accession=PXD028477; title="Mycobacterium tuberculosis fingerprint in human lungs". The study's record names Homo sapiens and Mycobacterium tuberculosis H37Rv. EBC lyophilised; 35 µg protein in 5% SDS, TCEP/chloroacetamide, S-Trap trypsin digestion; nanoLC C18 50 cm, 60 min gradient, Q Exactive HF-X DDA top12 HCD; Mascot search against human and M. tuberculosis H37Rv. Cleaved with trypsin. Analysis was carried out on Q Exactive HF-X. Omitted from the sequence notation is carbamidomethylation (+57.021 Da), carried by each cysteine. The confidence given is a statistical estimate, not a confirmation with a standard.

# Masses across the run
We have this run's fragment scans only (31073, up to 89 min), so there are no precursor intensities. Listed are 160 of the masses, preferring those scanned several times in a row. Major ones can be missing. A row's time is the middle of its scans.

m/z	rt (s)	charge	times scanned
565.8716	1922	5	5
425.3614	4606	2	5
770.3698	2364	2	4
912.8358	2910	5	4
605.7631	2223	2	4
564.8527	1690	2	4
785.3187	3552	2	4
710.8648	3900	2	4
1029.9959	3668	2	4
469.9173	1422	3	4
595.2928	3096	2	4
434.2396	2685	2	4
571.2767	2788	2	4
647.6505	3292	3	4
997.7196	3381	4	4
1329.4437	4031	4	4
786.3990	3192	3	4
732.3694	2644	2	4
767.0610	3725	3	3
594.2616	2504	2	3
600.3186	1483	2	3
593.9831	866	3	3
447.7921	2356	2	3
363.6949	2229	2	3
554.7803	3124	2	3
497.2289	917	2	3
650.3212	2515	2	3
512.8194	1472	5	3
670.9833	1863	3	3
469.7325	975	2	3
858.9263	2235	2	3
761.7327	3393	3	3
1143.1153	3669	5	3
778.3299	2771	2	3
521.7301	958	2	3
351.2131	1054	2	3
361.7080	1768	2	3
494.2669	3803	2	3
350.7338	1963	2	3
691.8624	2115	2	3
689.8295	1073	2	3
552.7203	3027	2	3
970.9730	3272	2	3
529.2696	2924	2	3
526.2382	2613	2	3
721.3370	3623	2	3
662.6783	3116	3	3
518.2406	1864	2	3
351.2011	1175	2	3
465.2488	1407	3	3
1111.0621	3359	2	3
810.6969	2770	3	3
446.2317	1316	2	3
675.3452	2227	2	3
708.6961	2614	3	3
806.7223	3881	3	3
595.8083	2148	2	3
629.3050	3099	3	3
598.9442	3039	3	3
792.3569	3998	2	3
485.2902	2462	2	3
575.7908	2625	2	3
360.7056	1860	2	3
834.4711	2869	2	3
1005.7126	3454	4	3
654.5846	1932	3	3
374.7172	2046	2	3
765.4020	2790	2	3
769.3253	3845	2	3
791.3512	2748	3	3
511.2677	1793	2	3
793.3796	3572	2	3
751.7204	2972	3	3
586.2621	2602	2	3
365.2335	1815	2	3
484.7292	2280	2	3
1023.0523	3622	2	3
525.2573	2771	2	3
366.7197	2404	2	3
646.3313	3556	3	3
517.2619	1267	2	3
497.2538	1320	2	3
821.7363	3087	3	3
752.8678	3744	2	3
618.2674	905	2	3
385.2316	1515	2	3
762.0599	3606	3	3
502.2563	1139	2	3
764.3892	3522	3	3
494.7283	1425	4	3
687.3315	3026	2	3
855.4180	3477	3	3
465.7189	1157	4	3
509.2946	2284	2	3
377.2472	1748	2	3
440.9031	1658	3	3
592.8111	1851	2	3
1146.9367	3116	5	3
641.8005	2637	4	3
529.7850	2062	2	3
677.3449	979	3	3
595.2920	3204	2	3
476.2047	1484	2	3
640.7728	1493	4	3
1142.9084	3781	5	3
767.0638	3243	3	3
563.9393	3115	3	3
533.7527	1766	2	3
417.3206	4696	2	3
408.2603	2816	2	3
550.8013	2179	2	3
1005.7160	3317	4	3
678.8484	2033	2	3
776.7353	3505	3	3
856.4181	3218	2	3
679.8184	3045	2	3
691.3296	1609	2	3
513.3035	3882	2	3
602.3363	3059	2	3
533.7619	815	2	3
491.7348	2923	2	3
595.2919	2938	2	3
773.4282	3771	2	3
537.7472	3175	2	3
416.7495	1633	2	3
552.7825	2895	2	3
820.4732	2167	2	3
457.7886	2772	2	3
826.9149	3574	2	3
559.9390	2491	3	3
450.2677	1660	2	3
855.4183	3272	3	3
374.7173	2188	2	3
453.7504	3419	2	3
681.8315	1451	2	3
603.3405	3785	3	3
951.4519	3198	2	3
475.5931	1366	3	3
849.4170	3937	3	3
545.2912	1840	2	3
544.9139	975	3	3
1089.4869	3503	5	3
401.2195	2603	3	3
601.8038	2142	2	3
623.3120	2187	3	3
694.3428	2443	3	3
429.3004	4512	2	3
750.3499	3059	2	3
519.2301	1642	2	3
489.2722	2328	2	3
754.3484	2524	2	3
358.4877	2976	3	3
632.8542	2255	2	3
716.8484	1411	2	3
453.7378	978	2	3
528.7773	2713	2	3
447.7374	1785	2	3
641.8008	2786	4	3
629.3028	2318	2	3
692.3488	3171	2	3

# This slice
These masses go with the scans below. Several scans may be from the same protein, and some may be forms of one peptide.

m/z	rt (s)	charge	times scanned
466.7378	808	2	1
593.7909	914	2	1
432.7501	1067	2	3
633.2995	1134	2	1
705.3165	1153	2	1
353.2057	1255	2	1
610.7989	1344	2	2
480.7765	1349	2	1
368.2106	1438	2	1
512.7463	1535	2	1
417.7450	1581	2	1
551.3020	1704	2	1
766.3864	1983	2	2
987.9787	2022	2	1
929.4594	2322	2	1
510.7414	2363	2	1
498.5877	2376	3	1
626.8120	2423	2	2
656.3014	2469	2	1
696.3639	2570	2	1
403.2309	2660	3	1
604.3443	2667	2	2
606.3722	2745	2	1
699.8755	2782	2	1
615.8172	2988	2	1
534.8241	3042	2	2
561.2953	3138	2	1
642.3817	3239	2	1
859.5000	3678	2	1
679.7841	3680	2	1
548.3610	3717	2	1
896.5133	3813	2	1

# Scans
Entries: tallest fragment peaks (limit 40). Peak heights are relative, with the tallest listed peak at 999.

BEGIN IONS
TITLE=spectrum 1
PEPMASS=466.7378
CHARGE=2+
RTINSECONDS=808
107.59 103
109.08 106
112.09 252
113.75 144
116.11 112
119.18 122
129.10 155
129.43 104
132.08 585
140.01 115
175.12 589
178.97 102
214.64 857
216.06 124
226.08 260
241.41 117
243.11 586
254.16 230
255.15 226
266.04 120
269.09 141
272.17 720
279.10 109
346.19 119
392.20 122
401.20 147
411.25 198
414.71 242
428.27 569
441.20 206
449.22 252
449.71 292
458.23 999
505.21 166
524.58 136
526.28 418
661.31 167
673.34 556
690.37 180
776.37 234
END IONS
Ion assignments: 175.12 y1+ +R | 272.17 y2+ +P | 428.27 y3+ +R | 690.37 y5+ +FD | 243.11 b2+ +NQ | 505.21 b4+ +FD | 661.31 b5+ +R | 254.16 y2-H2O+ | 255.15 y2-NH3+ | 411.25 y3-NH3+ | 526.28 y4-NH3+ | 673.34 y5-NH3+ | 401.20 y6-NH3++ | 226.08 b2-NH3+ | 458.23 precursor-NH3++ | 112.09 imm(R-NH3)
Top candidate: NQFDRPR (fairly high)
Protein: Bacterioferritin BfrB (bfrB, P9WNE5, Mycobacterium tuberculosis)

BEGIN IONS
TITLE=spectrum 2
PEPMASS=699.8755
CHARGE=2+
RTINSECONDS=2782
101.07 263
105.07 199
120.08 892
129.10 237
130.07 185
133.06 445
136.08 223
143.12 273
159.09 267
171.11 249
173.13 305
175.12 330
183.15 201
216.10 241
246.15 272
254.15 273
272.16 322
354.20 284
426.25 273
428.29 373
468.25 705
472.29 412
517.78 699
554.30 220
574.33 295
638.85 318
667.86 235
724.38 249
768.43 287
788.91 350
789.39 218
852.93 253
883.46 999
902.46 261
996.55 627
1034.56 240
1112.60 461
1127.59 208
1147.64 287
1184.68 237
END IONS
Ion assignments: 175.12 y1+ +R | 426.25 y4+ +GPP | 554.30 y5+ +Q | 768.43 y7+ +TI | 883.46 y8+ +D | 996.55 y9+ +I | 171.11 b2+ +GI | 272.16 b3+ +T | 1127.59 b11+ | 254.15 b3-H2O+ | 143.12 a2+ | 101.07 imm(Q)
Top candidate: GITMIDTIQGPPR (high)
Protein: 2-oxoadipate dioxygenase/decarboxylase (Rv3292, P9WL01, Mycobacterium tuberculosis)

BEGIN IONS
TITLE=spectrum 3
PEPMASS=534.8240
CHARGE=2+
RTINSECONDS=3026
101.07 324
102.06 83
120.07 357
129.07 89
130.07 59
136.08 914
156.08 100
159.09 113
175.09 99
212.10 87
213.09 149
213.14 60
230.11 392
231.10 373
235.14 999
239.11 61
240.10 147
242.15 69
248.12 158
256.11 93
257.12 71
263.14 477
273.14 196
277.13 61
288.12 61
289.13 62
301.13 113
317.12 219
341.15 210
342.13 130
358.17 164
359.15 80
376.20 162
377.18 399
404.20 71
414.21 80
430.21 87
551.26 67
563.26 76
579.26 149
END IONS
Ion assignments: 288.12 b3+ +TDA
Top candidate: TDALIIGPLR (low)
Protein: Epoxide hydrolase EphG (ephG, O33283, Mycobacterium tuberculosis), if the peptide is right

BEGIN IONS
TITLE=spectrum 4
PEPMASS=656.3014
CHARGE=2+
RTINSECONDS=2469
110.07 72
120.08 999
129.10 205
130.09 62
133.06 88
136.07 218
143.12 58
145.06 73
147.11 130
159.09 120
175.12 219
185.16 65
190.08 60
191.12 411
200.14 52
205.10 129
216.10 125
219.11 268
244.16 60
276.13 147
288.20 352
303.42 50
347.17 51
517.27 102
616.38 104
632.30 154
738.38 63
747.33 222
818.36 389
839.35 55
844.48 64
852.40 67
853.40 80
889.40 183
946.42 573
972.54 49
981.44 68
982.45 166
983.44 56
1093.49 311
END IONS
Ion assignments: 175.12 y1+ +R | 288.20 y2+ +L | 517.27 y4+ +ND | 632.30 y5+ +D | 747.33 y6+ +D | 818.36 y7+ +A | 889.40 y8+ +A | 946.42 y9+ +G | 1093.49 y10+ +F | 219.11 b2+ +AF | 191.12 a2+ | 205.10 FG internal | 276.13 FGA internal | 347.17 FGAA internal | 120.08 imm(F)
Top candidate: AFFGAADDNDLR (high)
Protein: Uncharacterized protein (Rv1874, O07755, Mycobacterium tuberculosis)

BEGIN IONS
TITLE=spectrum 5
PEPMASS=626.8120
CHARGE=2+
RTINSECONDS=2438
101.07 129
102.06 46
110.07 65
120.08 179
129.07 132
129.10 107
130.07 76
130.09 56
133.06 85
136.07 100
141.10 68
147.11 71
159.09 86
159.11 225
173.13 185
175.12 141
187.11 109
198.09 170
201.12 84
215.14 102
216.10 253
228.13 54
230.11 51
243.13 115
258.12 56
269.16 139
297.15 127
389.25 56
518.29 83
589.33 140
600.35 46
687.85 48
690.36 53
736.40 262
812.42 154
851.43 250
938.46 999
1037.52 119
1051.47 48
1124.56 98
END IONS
Ion assignments: 175.12 y1+ +R | 389.25 y3+ +IT | 518.29 y4+ +E | 589.33 y5+ +A | 736.40 y6+ +F | 851.43 y7+ +D | 938.46 y8+ +S | 1037.52 y9+ +V | 1124.56 y10+ +S | 129.07 b2+ +GA | 216.10 b3+ +S | 198.09 b3-H2O+ | 297.15 b4-H2O+ | 101.07 a2+ | 159.11 SV-CO internal | 187.11 SV internal | 215.14 IT internal | 243.13 EI internal | 102.06 imm(E) | 120.08 imm(F)
Top candidate: GASVSDFAEITR (high)
Protein: Large ribosomal subunit protein uL2 (rplB, P9WHA5, Mycobacterium tuberculosis)

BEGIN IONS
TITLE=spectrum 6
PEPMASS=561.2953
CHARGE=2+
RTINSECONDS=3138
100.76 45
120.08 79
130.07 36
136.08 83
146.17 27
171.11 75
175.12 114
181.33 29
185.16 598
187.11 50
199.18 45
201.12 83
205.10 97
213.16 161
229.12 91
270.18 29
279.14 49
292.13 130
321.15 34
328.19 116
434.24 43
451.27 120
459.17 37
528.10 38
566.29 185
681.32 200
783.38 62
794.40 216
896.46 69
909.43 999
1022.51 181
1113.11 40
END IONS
Ion assignments: 175.12 y1+ +R | 451.27 y3+ +LY | 566.29 y4+ +D | 681.32 y5+ +D | 794.40 y6+ +I | 909.43 y7+ +D | 1022.51 y8+ +L | 213.16 b2+ +VL | 328.19 b3+ +D | 321.15 y2-NH3+ | 434.24 y3-NH3+ | 185.16 a2+ | 201.12 LD-CO internal | 229.12 LD internal | 459.17 DIDD internal | 136.08 imm(Y)
Top candidate: VLDIDDLYR (high)
Protein: 2-oxoadipate dioxygenase/decarboxylase (Rv3292, P9WL01, Mycobacterium tuberculosis)

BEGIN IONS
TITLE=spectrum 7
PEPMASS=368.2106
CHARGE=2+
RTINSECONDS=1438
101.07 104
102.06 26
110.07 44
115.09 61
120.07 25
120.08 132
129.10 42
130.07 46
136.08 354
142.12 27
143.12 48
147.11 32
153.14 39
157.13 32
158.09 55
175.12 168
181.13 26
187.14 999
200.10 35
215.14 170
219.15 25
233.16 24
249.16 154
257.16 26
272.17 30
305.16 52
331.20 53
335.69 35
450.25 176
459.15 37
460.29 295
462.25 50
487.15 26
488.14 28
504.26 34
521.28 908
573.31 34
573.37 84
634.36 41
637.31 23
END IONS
Ion assignments: 175.12 y1+ +R | 450.25 y4+ +GAF | 521.28 y5+ +A | 634.36 y6+ +L | 215.14 b2+ +TL | 158.09 y1-NH3+ | 305.16 y2-NH3+ | 504.26 y5-NH3+ | 187.14 a2+ | 200.10 AGA internal | 120.08 imm(F)
Top candidate: TLAGAFR (high)
Protein: Type II NADH:quinone oxidoreductase NdhA (ndhA, P95200, Mycobacterium tuberculosis)

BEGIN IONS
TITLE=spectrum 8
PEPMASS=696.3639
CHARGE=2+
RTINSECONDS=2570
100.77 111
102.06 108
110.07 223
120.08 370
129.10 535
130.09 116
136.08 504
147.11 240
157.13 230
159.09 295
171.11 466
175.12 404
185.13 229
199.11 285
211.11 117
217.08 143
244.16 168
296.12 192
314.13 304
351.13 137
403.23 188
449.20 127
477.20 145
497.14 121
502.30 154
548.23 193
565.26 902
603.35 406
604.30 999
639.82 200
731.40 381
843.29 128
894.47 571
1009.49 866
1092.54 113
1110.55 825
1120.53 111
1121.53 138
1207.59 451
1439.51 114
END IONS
Ion assignments: 175.12 y1+ +R | 403.23 y3+ +LD | 502.30 y4+ +V | 603.35 y5+ +T | 731.40 y6+ +Q | 894.47 y7+ +Y | 1009.49 y8+ +D | 1110.55 y9+ +T | 1207.59 y10+ +P | 604.30 y10++ | 639.82 y11++ +A | 185.13 b2+ +LA | 1092.54 y9-H2O+ | 157.13 a2+ | 171.11 PT-CO internal | 199.11 PT internal | 296.12 PTD-H2O internal | 314.13 PTD internal | 477.20 PTDY internal | 136.08 imm(Y)
Top candidate: LAPTDYQTVLDR (high)
Protein: Putative amidase AmiC (amiC, P9WQ95, Mycobacterium tuberculosis)

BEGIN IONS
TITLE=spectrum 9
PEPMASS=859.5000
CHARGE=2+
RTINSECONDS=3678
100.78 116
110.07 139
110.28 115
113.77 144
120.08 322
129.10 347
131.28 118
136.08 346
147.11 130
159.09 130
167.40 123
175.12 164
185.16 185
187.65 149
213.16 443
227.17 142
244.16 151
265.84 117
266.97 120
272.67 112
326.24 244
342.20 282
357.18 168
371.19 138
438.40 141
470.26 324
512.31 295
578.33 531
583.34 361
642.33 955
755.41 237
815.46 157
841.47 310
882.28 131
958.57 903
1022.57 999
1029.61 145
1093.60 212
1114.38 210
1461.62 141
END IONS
Ion assignments: 147.11 y1+ +K | 244.16 y2+ +P | 642.33 y6+ | 755.41 y7+ +L | 1022.57 y10+ +PAV | 1093.60 y11+ +A | 213.16 b2+ +VI | 326.24 b3+ +L | 129.10 y1-H2O+ | 578.33 y6-CH4SO+ | 958.57 y10-CH4SO+ | 1029.61 y11-CH4SO+ | 185.16 a2+ | 342.20 LLD internal | 371.19 LDAA internal
Top candidate: VILLDAAPAVLPPM(ox)GPK (high)
Protein: Type II NADH:quinone oxidoreductase NdhA (ndhA, P95200, Mycobacterium tuberculosis)

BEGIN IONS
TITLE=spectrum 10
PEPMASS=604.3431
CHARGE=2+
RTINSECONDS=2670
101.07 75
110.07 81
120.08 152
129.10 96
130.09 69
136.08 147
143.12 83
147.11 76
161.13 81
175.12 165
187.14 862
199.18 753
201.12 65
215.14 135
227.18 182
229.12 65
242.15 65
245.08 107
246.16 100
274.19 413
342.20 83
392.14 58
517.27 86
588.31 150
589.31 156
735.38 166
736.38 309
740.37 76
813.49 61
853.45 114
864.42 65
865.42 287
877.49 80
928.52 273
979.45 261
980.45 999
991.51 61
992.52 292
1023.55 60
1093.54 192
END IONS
Ion assignments: 175.12 y1+ +R | 740.37 y6+ | 853.45 y7+ +L | 1023.55 y9+ +GL | 242.15 b3+ +LAG | 110.07 imm(H)
Top candidate: LAGLLEELGHR (fairly high)
Protein: Putative amidase AmiC (amiC, P9WQ95, Mycobacterium tuberculosis)
Probably mixed in: LLDEFAQDVR (2+), giving 227.18 b2+ | 274.19 y2+ | 342.20 b3+ | 517.27 y4+ | 588.31 y5+ | 735.38 y6+ | 864.42 y7+ | 979.45 y8+

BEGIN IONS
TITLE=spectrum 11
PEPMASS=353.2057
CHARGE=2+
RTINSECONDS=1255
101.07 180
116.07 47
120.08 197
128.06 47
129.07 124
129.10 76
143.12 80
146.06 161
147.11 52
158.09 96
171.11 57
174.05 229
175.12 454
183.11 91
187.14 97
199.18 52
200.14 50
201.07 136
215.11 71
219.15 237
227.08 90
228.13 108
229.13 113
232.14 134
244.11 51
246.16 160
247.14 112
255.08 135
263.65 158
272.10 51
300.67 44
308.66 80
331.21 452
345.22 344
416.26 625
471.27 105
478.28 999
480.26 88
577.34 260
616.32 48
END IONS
Ion assignments: 175.12 y1+ +R | 232.14 y2+ +G | 331.21 y3+ +V | 478.28 y4+ +F | 577.34 y5+ +V | 129.07 b2+ +GA | 228.13 b3+ +V | 158.09 y1-NH3+ | 215.11 y2-NH3+ | 101.07 a2+ | 200.14 a3+ | 143.12 AV-CO internal | 171.11 AV internal | 219.15 VF-CO internal | 247.14 VF internal | 120.08 imm(F)
Top candidate: GAVFVGR (high)
Protein: Conserved protein (Rv2778c, I6Y1P2, Mycobacterium tuberculosis)

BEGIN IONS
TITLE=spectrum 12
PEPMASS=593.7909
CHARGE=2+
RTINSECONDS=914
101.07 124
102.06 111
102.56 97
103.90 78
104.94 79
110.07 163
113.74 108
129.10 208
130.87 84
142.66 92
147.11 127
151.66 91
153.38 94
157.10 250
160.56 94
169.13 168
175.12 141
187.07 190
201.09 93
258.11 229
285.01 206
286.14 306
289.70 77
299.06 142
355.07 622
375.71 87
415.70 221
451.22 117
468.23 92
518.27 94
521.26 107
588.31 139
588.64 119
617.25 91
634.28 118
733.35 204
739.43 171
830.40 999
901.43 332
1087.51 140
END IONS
Ion assignments: 175.12 y1+ +R | 634.28 y5+ | 733.35 y6+ +V | 830.40 y7+ +P | 415.70 y7++ | 901.43 y8+ +A | 451.22 y8++ | 1087.51 y10+ +GE | 157.10 b2+ +VG | 286.14 b3+ +E | 617.25 y5-NH3+ | 129.10 a2+ | 187.07 GE internal | 201.09 EA internal | 258.11 GEA internal | 102.06 imm(E)
Top candidate: VGEAPVNSEER (high)
Protein: Uncharacterized protein Rv2633c (Rv2633c, P9WL59, Mycobacterium tuberculosis)

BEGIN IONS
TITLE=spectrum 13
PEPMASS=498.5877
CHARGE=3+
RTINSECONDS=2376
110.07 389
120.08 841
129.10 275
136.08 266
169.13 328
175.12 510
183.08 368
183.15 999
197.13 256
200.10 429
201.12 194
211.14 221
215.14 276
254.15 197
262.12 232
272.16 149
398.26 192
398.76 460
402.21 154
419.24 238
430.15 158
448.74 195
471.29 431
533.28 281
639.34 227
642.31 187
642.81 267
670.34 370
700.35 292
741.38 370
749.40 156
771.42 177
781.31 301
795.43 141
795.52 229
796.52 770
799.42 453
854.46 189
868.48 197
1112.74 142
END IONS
Ion assignments: 175.12 y1+ +R | 419.24 y3+ +PF | 533.28 y4+ +N | 670.34 y5+ +H | 741.38 y6+ +A | 854.46 y7+ +L | 642.31 y11++ | 211.14 b2+ +PI | 402.21 y3-NH3+ | 183.15 a2+ | 430.15 DANE internal | 110.07 imm(H) | 120.08 imm(F) | 642.81 y11++ 13C
Top candidate: PIDANELAHNPFR (high)
Protein: 2-oxoadipate dioxygenase/decarboxylase (Rv3292, P9WL01, Mycobacterium tuberculosis)

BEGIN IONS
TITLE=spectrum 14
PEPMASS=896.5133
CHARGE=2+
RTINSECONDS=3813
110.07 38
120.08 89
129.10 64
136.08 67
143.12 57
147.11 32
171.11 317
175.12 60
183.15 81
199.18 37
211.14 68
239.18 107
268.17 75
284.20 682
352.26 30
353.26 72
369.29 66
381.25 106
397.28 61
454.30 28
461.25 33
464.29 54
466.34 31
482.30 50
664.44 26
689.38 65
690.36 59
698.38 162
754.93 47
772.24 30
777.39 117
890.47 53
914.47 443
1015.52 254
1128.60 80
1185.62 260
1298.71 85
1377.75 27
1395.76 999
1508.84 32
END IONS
Ion assignments: none
Top candidate: none found

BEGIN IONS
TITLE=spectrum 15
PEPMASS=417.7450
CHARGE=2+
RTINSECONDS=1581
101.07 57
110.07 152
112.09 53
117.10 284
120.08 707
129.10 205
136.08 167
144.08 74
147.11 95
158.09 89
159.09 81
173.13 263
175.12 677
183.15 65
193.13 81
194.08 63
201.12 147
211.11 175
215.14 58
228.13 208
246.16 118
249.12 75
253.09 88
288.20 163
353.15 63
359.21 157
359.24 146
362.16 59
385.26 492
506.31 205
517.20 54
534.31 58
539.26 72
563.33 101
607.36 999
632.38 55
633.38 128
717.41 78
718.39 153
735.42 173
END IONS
Ion assignments: 175.12 y1+ +R | 246.16 y2+ +A | 359.24 y3+ +L | 506.31 y4+ +F | 607.36 y5+ +T | 735.42 y6+ +Q | 228.13 b2+ +VQ | 158.09 y1-NH3+ | 717.41 y6-H2O+ | 718.39 y6-NH3+ | 359.21 y6-H2O++ | 211.11 b2-NH3+ | 249.12 TF internal | 101.07 imm(Q) | 112.09 imm(R-NH3) | 120.08 imm(F)
Top candidate: VQTFLAR (high)
Protein: 2-oxoadipate dioxygenase/decarboxylase (Rv3292, P9WL01, Mycobacterium tuberculosis)

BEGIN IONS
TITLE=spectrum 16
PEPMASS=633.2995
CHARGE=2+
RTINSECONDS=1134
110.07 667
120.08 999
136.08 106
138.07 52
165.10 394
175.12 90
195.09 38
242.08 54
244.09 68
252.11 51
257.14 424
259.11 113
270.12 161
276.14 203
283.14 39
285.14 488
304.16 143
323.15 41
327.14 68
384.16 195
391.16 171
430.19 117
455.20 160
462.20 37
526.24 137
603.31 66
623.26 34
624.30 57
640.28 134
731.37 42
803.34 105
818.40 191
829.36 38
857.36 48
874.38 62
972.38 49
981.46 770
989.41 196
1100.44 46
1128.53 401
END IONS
Ion assignments: 175.12 y1+ +R | 304.16 y2+ +E | 603.31 y5+ +AVE | 731.37 y6+ +Q | 818.40 y7+ +S | 981.46 y8+ +Y | 1128.53 y9+ +F | 285.14 b2+ +HF | 430.19 b3-H2O+ | 257.14 a2+ | 624.30 precursor-H2O++ | 110.07 imm(H) | 120.08 imm(F) | 136.08 imm(Y)
Top candidate: HFYSQAVEER (high)
Protein: Bacterioferritin BfrB (bfrB, P9WNE5, Mycobacterium tuberculosis)

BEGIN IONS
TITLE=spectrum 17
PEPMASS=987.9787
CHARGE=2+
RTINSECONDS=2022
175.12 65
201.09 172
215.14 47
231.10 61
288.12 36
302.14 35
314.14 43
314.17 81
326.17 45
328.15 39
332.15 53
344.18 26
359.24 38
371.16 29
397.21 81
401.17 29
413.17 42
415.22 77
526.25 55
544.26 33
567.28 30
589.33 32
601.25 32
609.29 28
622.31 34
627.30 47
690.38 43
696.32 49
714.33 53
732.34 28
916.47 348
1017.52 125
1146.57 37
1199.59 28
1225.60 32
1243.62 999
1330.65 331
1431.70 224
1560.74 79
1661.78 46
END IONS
Ion assignments: 175.12 y1+ +R | 359.24 y3+ +AI | 589.33 y5+ +TE | 690.38 y6+ +T | 916.47 y8+ +PE | 1017.52 y9+ +T | 1146.57 y10+ +E | 1243.62 y11+ +P | 622.31 y11++ | 1330.65 y12+ +S | 1431.70 y13+ +T | 1560.74 y14+ +E | 1661.78 y15+ +T | 201.09 b2+ +AE | 314.17 b3+ +L | 415.22 b4+ +T | 544.26 b5+ +E | 732.34 b7+ +TS | 1225.60 y11-H2O+ | 397.21 b4-H2O+ | 526.25 b5-H2O+ | 627.30 b6-H2O+ | 714.33 b7-H2O+ | 215.14 LT internal | 231.10 TE internal | 302.14 TEA internal | 314.14 SPE internal | 326.17 ELT-H2O internal | 328.15 PET internal | 332.15 TET internal | 344.18 ELT internal
Top candidate: AELTETSPETPETTEAIR (high)
Protein: Epoxide hydrolase EphG (ephG, O33283, Mycobacterium tuberculosis)

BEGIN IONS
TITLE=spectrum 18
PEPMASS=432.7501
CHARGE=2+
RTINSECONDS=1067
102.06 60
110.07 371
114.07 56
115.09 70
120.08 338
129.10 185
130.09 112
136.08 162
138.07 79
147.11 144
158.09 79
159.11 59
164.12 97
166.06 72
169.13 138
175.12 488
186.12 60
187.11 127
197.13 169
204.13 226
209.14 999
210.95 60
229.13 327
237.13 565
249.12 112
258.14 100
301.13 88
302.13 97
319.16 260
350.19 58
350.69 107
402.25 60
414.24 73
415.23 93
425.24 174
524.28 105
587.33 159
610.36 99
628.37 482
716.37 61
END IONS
Ion assignments: 147.11 y1+ +K | 204.13 y2+ +G | 319.16 y3+ +D | 628.37 y6+ +PVL | 237.13 b2+ +HV | 129.10 y1-H2O+ | 130.09 y1-NH3+ | 186.12 y2-H2O+ | 187.11 y2-NH3+ | 302.13 y3-NH3+ | 414.24 y4-H2O+ | 610.36 y6-H2O+ | 209.14 a2+ | 169.13 VP-CO internal | 197.13 VP internal | 425.24 PVLD internal | 110.07 imm(H)
Top candidate: HVPVLDGK (high)
Protein: Conserved protein (Rv2406c, P71737, Mycobacterium tuberculosis)

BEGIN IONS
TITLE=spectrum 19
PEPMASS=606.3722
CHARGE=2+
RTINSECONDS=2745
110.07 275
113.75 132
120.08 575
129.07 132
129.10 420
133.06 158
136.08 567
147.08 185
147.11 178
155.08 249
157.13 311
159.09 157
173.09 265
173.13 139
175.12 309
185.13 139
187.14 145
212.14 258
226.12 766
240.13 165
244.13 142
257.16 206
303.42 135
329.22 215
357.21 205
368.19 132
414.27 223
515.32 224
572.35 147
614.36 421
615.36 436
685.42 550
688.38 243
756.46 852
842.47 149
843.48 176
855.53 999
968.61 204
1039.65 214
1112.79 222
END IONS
Ion assignments: 147.11 y1+ +K | 414.27 y4+ +GPL | 515.32 y5+ +T | 685.42 y7+ +GI | 756.46 y8+ +A | 855.53 y9+ +V | 968.61 y10+ +I | 1039.65 y11+ +A | 173.09 b2+ +AT | 244.13 b3+ +A | 357.21 b4+ +I | 129.10 y1-H2O+ | 155.08 b2-H2O+ | 226.12 b3-H2O+ | 329.22 a4+ | 129.07 AG internal | 157.13 AI-CO internal | 185.13 AI internal
Top candidate: ATAIVAGITGPLK (high)
Protein: Uncharacterized protein Rv2305 (Rv2305, P9WLD1, Mycobacterium tuberculosis)

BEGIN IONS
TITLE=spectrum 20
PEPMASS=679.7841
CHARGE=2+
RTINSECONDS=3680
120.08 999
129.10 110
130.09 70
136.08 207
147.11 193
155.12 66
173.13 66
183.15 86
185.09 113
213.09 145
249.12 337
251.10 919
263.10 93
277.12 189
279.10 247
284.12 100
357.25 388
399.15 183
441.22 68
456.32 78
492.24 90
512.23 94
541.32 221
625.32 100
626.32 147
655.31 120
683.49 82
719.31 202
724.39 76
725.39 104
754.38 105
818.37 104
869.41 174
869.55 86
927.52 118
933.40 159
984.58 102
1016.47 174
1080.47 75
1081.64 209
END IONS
Ion assignments: 147.11 y1+ +K | 441.22 y3+ +M(ox)F | 719.31 y5+ +YD | 818.37 y6+ +V | 933.40 y7+ +D | 1080.47 y8+ +F | 279.10 b2+ +DY | 129.10 y1-H2O+ | 130.09 y1-NH3+ | 492.24 y4-CH4SO+ | 655.31 y5-CH4SO+ | 754.38 y6-CH4SO+ | 869.41 y7-CH4SO+ | 1016.47 y8-CH4SO+ | 251.10 a2+ | 263.10 FD internal | 120.08 imm(F) | 136.08 imm(Y)
Top candidate: DYFDVYDM(ox)FK (high)
Protein: Epoxide hydrolase EphG (ephG, O33283, Mycobacterium tuberculosis)

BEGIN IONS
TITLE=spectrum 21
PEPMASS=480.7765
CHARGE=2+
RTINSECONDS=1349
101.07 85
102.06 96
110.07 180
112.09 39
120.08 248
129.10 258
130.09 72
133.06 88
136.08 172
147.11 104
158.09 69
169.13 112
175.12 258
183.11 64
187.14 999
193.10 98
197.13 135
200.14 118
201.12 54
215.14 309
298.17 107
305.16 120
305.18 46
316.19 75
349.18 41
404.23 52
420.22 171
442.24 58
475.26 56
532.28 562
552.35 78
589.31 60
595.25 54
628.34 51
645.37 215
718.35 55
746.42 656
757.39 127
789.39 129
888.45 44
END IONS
Ion assignments: 175.12 y1+ +R | 404.23 y4+ +AGT | 475.26 y5+ +A | 532.28 y6+ +G | 645.37 y7+ +I | 746.42 y8+ +T | 215.14 b2+ +TI | 316.19 b3+ +T | 158.09 y1-NH3+ | 628.34 y7-NH3+ | 197.13 b2-H2O+ | 298.17 b3-H2O+ | 187.14 a2+ | 112.09 imm(R-NH3)
Top candidate: TITIGAAGTR (high)
Protein: Uncharacterized protein (Rv0184, O07428, Mycobacterium tuberculosis)

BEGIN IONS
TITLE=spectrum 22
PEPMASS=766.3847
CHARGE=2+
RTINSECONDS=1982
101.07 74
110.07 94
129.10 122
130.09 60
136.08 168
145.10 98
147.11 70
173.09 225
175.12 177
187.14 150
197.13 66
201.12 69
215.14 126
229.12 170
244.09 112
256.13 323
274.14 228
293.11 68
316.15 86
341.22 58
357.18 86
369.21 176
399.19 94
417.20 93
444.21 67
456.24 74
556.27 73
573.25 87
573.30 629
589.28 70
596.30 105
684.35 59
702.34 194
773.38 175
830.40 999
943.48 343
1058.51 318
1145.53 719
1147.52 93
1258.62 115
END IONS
Ion assignments: 175.12 y1+ +R | 573.30 y5+ | 702.34 y6+ +E | 773.38 y7+ +A | 830.40 y8+ +G | 943.48 y9+ +L | 1058.51 y10+ +D | 1258.62 y12+ +LS | 173.09 b2+ +TA | 274.14 b3+ +T | 589.28 b6+ +LSD | 556.27 y5-NH3+ | 256.13 b3-H2O+ | 369.21 b4-H2O+ | 456.24 b5-H2O+ | 684.35 b7-H2O+ | 145.10 a2+ | 187.14 TL-CO internal | 197.13 TL-H2O internal | 201.12 LS internal | 215.14 TL internal | 229.12 DL internal | 316.15 LSD internal | 357.18 DLGA internal | 399.19 EPAT internal | 417.20 TLSD internal
Top candidate: TATLSDLGAEPATER (high)
Protein: Putative S-adenosyl-L-methionine-dependent methyltransferase Rv0830 (Rv0830, P9WFI3, Mycobacterium tuberculosis)

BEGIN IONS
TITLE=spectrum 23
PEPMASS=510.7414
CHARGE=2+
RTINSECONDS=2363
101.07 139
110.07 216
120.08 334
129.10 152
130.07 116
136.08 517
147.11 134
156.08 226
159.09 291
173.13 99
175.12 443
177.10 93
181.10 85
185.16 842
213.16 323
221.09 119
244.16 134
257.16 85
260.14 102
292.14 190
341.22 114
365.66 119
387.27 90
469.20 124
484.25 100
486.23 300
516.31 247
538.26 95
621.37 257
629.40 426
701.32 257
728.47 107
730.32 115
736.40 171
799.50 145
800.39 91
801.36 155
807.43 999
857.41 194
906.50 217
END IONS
Ion assignments: 175.12 y1+ +R | 538.26 y4+ +DFT | 701.32 y5+ +Y | 800.39 y6+ +V | 857.41 y7+ +G | 221.09 b2+ +YG | 120.08 imm(F) | 136.08 imm(Y)
Top candidate: YGVYDFTR (high)
Protein: Probable carboxylic ester hydrolase LipM (lipM, Q50681, Mycobacterium tuberculosis)

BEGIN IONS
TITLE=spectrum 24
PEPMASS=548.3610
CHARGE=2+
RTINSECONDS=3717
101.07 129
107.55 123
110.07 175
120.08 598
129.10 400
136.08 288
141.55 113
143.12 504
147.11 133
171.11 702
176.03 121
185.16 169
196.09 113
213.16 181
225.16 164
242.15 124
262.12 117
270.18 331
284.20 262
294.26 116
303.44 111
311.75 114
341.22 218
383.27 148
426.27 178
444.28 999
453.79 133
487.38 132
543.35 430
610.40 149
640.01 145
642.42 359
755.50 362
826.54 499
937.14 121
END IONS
Ion assignments: 147.11 y1+ +K | 444.28 y4+ +PSL | 543.35 y5+ +V | 642.42 y6+ +V | 755.50 y7+ +L | 826.54 y8+ +A | 171.11 b2+ +GL | 270.18 b3+ +V | 341.22 b4+ +A | 129.10 y1-H2O+ | 426.27 y4-H2O+ | 143.12 a2+ | 185.16 LV-CO internal | 213.16 LV internal | 284.20 LVA internal | 383.27 VALV internal
Top candidate: GLVALVVPSLK (high)
Protein: Epoxide hydrolase EphG (ephG, O33283, Mycobacterium tuberculosis)

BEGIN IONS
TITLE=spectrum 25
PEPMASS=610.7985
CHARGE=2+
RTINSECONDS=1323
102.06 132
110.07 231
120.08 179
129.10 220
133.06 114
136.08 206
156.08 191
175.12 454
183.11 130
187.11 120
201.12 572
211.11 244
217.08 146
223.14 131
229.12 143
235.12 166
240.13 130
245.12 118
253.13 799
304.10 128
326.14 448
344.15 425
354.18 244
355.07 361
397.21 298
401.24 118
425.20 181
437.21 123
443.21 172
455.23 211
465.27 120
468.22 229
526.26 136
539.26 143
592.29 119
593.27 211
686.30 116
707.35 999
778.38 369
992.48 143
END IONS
Ion assignments: 156.08 y1+ +H | 253.13 y2+ +P | 468.22 y5+ +SGA | 539.26 y6+ +A | 707.35 y8+ +PA | 354.18 y8++ | 778.38 y9+ +A | 992.48 y11+ +DV | 229.12 b2+ +EV | 344.15 b3+ +D | 443.21 b4+ +V | 235.12 y2-H2O+ | 592.29 y7-H2O+ | 211.11 b2-H2O+ | 326.14 b3-H2O+ | 425.20 b4-H2O+ | 102.06 a1+ | 201.12 a2+ | 240.13 APA internal | 455.23 PAASGA internal | 110.07 imm(H)
Top candidate: EVDVAPAASGAPH (high)
Protein: Bacterioferritin BfrB (bfrB, P9WNE5, Mycobacterium tuberculosis)

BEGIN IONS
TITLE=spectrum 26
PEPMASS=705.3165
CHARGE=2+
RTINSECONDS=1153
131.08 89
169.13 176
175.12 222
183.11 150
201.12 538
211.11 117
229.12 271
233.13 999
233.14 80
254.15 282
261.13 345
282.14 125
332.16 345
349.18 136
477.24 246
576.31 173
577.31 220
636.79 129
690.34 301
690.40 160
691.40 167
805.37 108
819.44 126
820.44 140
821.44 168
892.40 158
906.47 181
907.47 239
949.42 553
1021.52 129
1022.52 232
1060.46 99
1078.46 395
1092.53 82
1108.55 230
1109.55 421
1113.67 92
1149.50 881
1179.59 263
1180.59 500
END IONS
Ion assignments: 175.12 y1+ +R | 690.34 y6+ | 805.37 y7+ +D | 892.40 y8+ +S | 949.42 y9+ +G | 1078.46 y10+ +E | 1149.50 y11+ +A | 261.13 b2+ +M(ox)I | 332.16 b3+ +A | 1060.46 y10-H2O+ | 233.13 a2+ | 201.12 ID-CO internal | 229.12 ID internal
Top candidate: M(ox)IAEGSDGTEIDR (high)
Protein: Type II NADH:quinone oxidoreductase NdhA (ndhA, P95200, Mycobacterium tuberculosis)

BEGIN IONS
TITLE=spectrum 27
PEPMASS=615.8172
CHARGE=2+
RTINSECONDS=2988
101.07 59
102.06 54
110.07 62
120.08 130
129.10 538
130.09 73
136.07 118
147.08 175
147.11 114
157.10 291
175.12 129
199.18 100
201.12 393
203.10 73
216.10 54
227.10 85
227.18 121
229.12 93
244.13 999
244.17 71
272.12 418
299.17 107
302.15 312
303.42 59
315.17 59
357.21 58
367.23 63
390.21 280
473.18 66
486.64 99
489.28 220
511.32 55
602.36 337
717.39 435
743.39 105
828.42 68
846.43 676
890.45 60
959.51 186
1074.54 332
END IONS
Ion assignments: 175.12 y1+ +R | 390.21 y3+ +SQ | 489.28 y4+ +V | 602.36 y5+ +L | 717.39 y6+ +D | 846.43 y7+ +E | 959.51 y8+ +I | 1074.54 y9+ +D | 157.10 b2+ +GV | 272.12 b3+ +D | 828.42 y7-H2O+ | 129.10 a2+ | 244.13 a3+ | 201.12 DI-CO internal | 216.10 SQ internal | 229.12 DI internal | 315.17 VSQ internal | 473.18 DIED internal | 101.07 imm(Q) | 102.06 imm(E)
Top candidate: GVDIEDLVSQR (high)
Protein: Putative citrate synthase 2 (citA, P9WPD3, Mycobacterium tuberculosis)

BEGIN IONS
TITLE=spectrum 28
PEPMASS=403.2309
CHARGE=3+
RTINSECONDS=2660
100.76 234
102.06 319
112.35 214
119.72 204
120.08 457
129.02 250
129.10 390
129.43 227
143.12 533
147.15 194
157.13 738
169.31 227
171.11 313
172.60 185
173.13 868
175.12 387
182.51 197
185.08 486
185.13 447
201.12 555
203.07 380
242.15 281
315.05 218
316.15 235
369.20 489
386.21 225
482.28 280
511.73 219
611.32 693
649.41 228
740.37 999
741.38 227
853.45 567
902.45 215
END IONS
The same neutral mass as scan 10, at another charge and at about the same time. Shared peaks include that scan's b3+, y1+, y6+ and y7+.
Ion assignments: 175.12 y1+ +R | 369.20 y3+ +GH | 482.28 y4+ +L | 611.32 y5+ +E | 740.37 y6+ +E | 853.45 y7+ +L | 185.13 b2+ +LA | 242.15 b3+ +G | 157.13 a2+ | 102.06 imm(E)
Top candidate: LAGLLEELGHR (high)
Protein: Putative amidase AmiC (amiC, P9WQ95, Mycobacterium tuberculosis)

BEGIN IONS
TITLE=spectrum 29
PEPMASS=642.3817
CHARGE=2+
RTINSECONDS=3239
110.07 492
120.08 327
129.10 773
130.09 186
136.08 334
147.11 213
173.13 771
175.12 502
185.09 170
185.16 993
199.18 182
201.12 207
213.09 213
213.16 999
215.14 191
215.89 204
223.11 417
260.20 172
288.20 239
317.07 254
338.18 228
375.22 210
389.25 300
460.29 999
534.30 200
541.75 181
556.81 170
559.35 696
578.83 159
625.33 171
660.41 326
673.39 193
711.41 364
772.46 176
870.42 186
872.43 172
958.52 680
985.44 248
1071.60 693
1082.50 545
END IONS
Ion assignments: 147.11 y1+ +K | 260.20 y2+ +L | 375.22 y3+ +D | 673.39 y6+ +NAI | 772.46 y7+ +V | 958.52 y9+ +GE | 1071.60 y10+ +L | 213.16 b2+ +VL | 129.10 y1-H2O+ | 130.09 y1-NH3+ | 185.16 a2+
Top candidate: VLLGEVNAIDLK (high)
Protein: Type II NADH:quinone oxidoreductase NdhA (ndhA, P95200, Mycobacterium tuberculosis)

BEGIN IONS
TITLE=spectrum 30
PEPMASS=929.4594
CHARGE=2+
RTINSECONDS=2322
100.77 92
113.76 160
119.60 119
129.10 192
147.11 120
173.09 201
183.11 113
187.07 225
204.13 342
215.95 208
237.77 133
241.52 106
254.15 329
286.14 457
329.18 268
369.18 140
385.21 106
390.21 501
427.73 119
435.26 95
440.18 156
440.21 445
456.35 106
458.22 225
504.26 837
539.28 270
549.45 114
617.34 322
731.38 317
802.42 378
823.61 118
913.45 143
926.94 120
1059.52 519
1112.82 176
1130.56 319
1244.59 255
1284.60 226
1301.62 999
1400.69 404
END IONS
Ion assignments: 147.11 y1+ +K | 204.13 y2+ +G | 390.21 y3+ +W | 504.26 y4+ +N | 617.34 y5+ +I | 731.38 y6+ +N | 802.42 y7+ +A | 1059.52 y9+ +EQ | 1130.56 y10+ +A | 1244.59 y11+ +N | 1301.62 y12+ +G | 1400.69 y13+ +V | 173.09 b2+ +AT | 329.18 b4+ +VG | 458.22 b5+ +E | 129.10 y1-H2O+ | 913.45 y8-NH3+ | 1284.60 y12-NH3+ | 254.15 b3-H2O+ | 440.21 b5-H2O+ | 539.28 b6-H2O+ | 187.07 GE internal | 286.14 VGE internal
Top candidate: ATVGEVGNAEQANINWGK (high)
Protein: Large ribosomal subunit protein uL2 (rplB, P9WHA5, Mycobacterium tuberculosis)

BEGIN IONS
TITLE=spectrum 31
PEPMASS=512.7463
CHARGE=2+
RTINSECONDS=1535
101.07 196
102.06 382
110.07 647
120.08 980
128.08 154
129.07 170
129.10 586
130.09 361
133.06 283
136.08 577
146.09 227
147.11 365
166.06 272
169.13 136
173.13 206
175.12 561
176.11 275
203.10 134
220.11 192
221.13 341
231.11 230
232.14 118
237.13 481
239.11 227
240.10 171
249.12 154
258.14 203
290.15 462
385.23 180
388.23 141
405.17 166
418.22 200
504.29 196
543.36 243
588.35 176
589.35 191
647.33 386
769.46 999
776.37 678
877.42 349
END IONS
Ion assignments: 175.12 y1+ +R | 232.14 y2+ +G | 418.22 y3+ +W | 647.33 y5+ +TQ | 776.37 y6+ +E | 877.42 y7+ +T | 249.12 b2+ +FT | 231.11 b2-H2O+ | 221.13 a2+ | 101.07 imm(Q) | 102.06 imm(E) | 120.08 imm(F)
Top candidate: FTETQWGR (high)
Protein: Uncharacterized protein Rv2658c (Rv2658c, P9WL47, Mycobacterium tuberculosis)

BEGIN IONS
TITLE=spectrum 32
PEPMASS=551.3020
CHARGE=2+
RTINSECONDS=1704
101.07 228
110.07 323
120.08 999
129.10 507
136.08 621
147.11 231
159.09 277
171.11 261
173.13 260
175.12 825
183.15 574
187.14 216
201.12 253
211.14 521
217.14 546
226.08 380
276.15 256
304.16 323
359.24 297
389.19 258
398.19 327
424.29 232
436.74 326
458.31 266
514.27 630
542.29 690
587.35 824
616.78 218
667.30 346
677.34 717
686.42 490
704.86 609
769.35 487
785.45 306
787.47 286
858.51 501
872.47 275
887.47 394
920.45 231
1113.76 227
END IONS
Ion assignments: 175.12 y1+ +R | 359.24 y3+ +AI | 458.31 y4+ +V | 587.35 y5+ +E | 686.42 y6+ +V | 787.47 y7+ +T | 858.51 y8+ +A | 226.08 b2-H2O+ | 101.07 a1+ | 542.29 precursor-H2O++
Top candidate: QDATVEVAIR (fairly high)
Protein: Large ribosomal subunit protein uL1 (rplA, P9WHC7, Mycobacterium tuberculosis)

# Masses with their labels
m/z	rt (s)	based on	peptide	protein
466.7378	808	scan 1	NQFDRPR	bfrB
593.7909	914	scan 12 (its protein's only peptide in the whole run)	VGEAPVNSEER	Rv2633c (rests on one peptide)
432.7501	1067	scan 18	HVPVLDGK	Conserved protein (P71737)
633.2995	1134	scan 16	HFYSQAVEER	bfrB
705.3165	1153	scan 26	M(ox)IAEGSDGTEIDR	ndhA
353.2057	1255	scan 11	GAVFVGR	Conserved protein (I6Y1P2)
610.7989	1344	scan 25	EVDVAPAASGAPH	bfrB
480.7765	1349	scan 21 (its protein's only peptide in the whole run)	TITIGAAGTR	Uncharacterized protein (O07428) (rests on one peptide)
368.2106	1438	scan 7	TLAGAFR	ndhA
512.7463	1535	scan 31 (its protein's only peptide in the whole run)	FTETQWGR	Rv2658c (rests on one peptide)
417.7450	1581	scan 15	VQTFLAR	Rv3292
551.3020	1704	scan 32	QDATVEVAIR	rplA
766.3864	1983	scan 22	TATLSDLGAEPATER	Rv0830
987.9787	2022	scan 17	AELTETSPETPETTEAIR	ephG
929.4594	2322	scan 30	ATVGEVGNAEQANINWGK	rplB
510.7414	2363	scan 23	YGVYDFTR	lipM
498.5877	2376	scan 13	PIDANELAHNPFR	Rv3292
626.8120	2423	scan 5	GASVSDFAEITR	rplB
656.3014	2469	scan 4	AFFGAADDNDLR	Uncharacterized protein (O07755)
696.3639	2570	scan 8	LAPTDYQTVLDR	amiC
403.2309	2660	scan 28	LAGLLEELGHR	amiC
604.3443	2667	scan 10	LAGLLEELGHR	amiC
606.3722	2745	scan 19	ATAIVAGITGPLK	Rv2305
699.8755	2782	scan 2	GITMIDTIQGPPR	Rv3292
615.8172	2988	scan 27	GVDIEDLVSQR	citA
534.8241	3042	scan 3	TDALIIGPLR (only a guess)	ephG, if the peptide is right
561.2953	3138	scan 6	VLDIDDLYR	Rv3292
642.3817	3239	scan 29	VLLGEVNAIDLK	ndhA
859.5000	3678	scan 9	VILLDAAPAVLPPM(ox)GPK	ndhA
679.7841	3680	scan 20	DYFDVYDM(ox)FK	ephG
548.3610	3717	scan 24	GLVALVVPSLK	ephG
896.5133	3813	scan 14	unassigned	-

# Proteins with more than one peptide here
- Scans 1, 16 and 25: 3 peptides of Bacterioferritin BfrB (bfrB, P9WNE5, Mycobacterium tuberculosis). These scans cover residues 47-56, 83-89 and 163-175 of its 181 residues.
- Scans 2, 6, 13 and 15: 4 peptides of 2-oxoadipate dioxygenase/decarboxylase (Rv3292, P9WL01, Mycobacterium tuberculosis). These scans cover residues 113-125, 147-153, 230-238 and 244-256 of its 415 residues.
- Scans 5 and 30: 2 peptides of Large ribosomal subunit protein uL2 (rplB, P9WHA5, Mycobacterium tuberculosis). These scans cover residues 15-26 and 191-208 of its 280 residues.
- Scans 7, 9, 26 and 29: 4 peptides of Type II NADH:quinone oxidoreductase NdhA (ndhA, P95200, Mycobacterium tuberculosis). These scans cover residues 84-95, 196-202, 211-227 and 288-300 of its 470 residues.
- Scans 8, 10 and 28: 2 peptides of Putative amidase AmiC (amiC, P9WQ95, Mycobacterium tuberculosis). These scans cover residues 281-291 and 393-404 of its 473 residues.
- Scans 17, 20 and 24: 3 peptides of Epoxide hydrolase EphG (ephG, O33283, Mycobacterium tuberculosis). These scans cover residues 2-19, 122-131 and 136-146 of its 149 residues. Scan 3 may belong here too.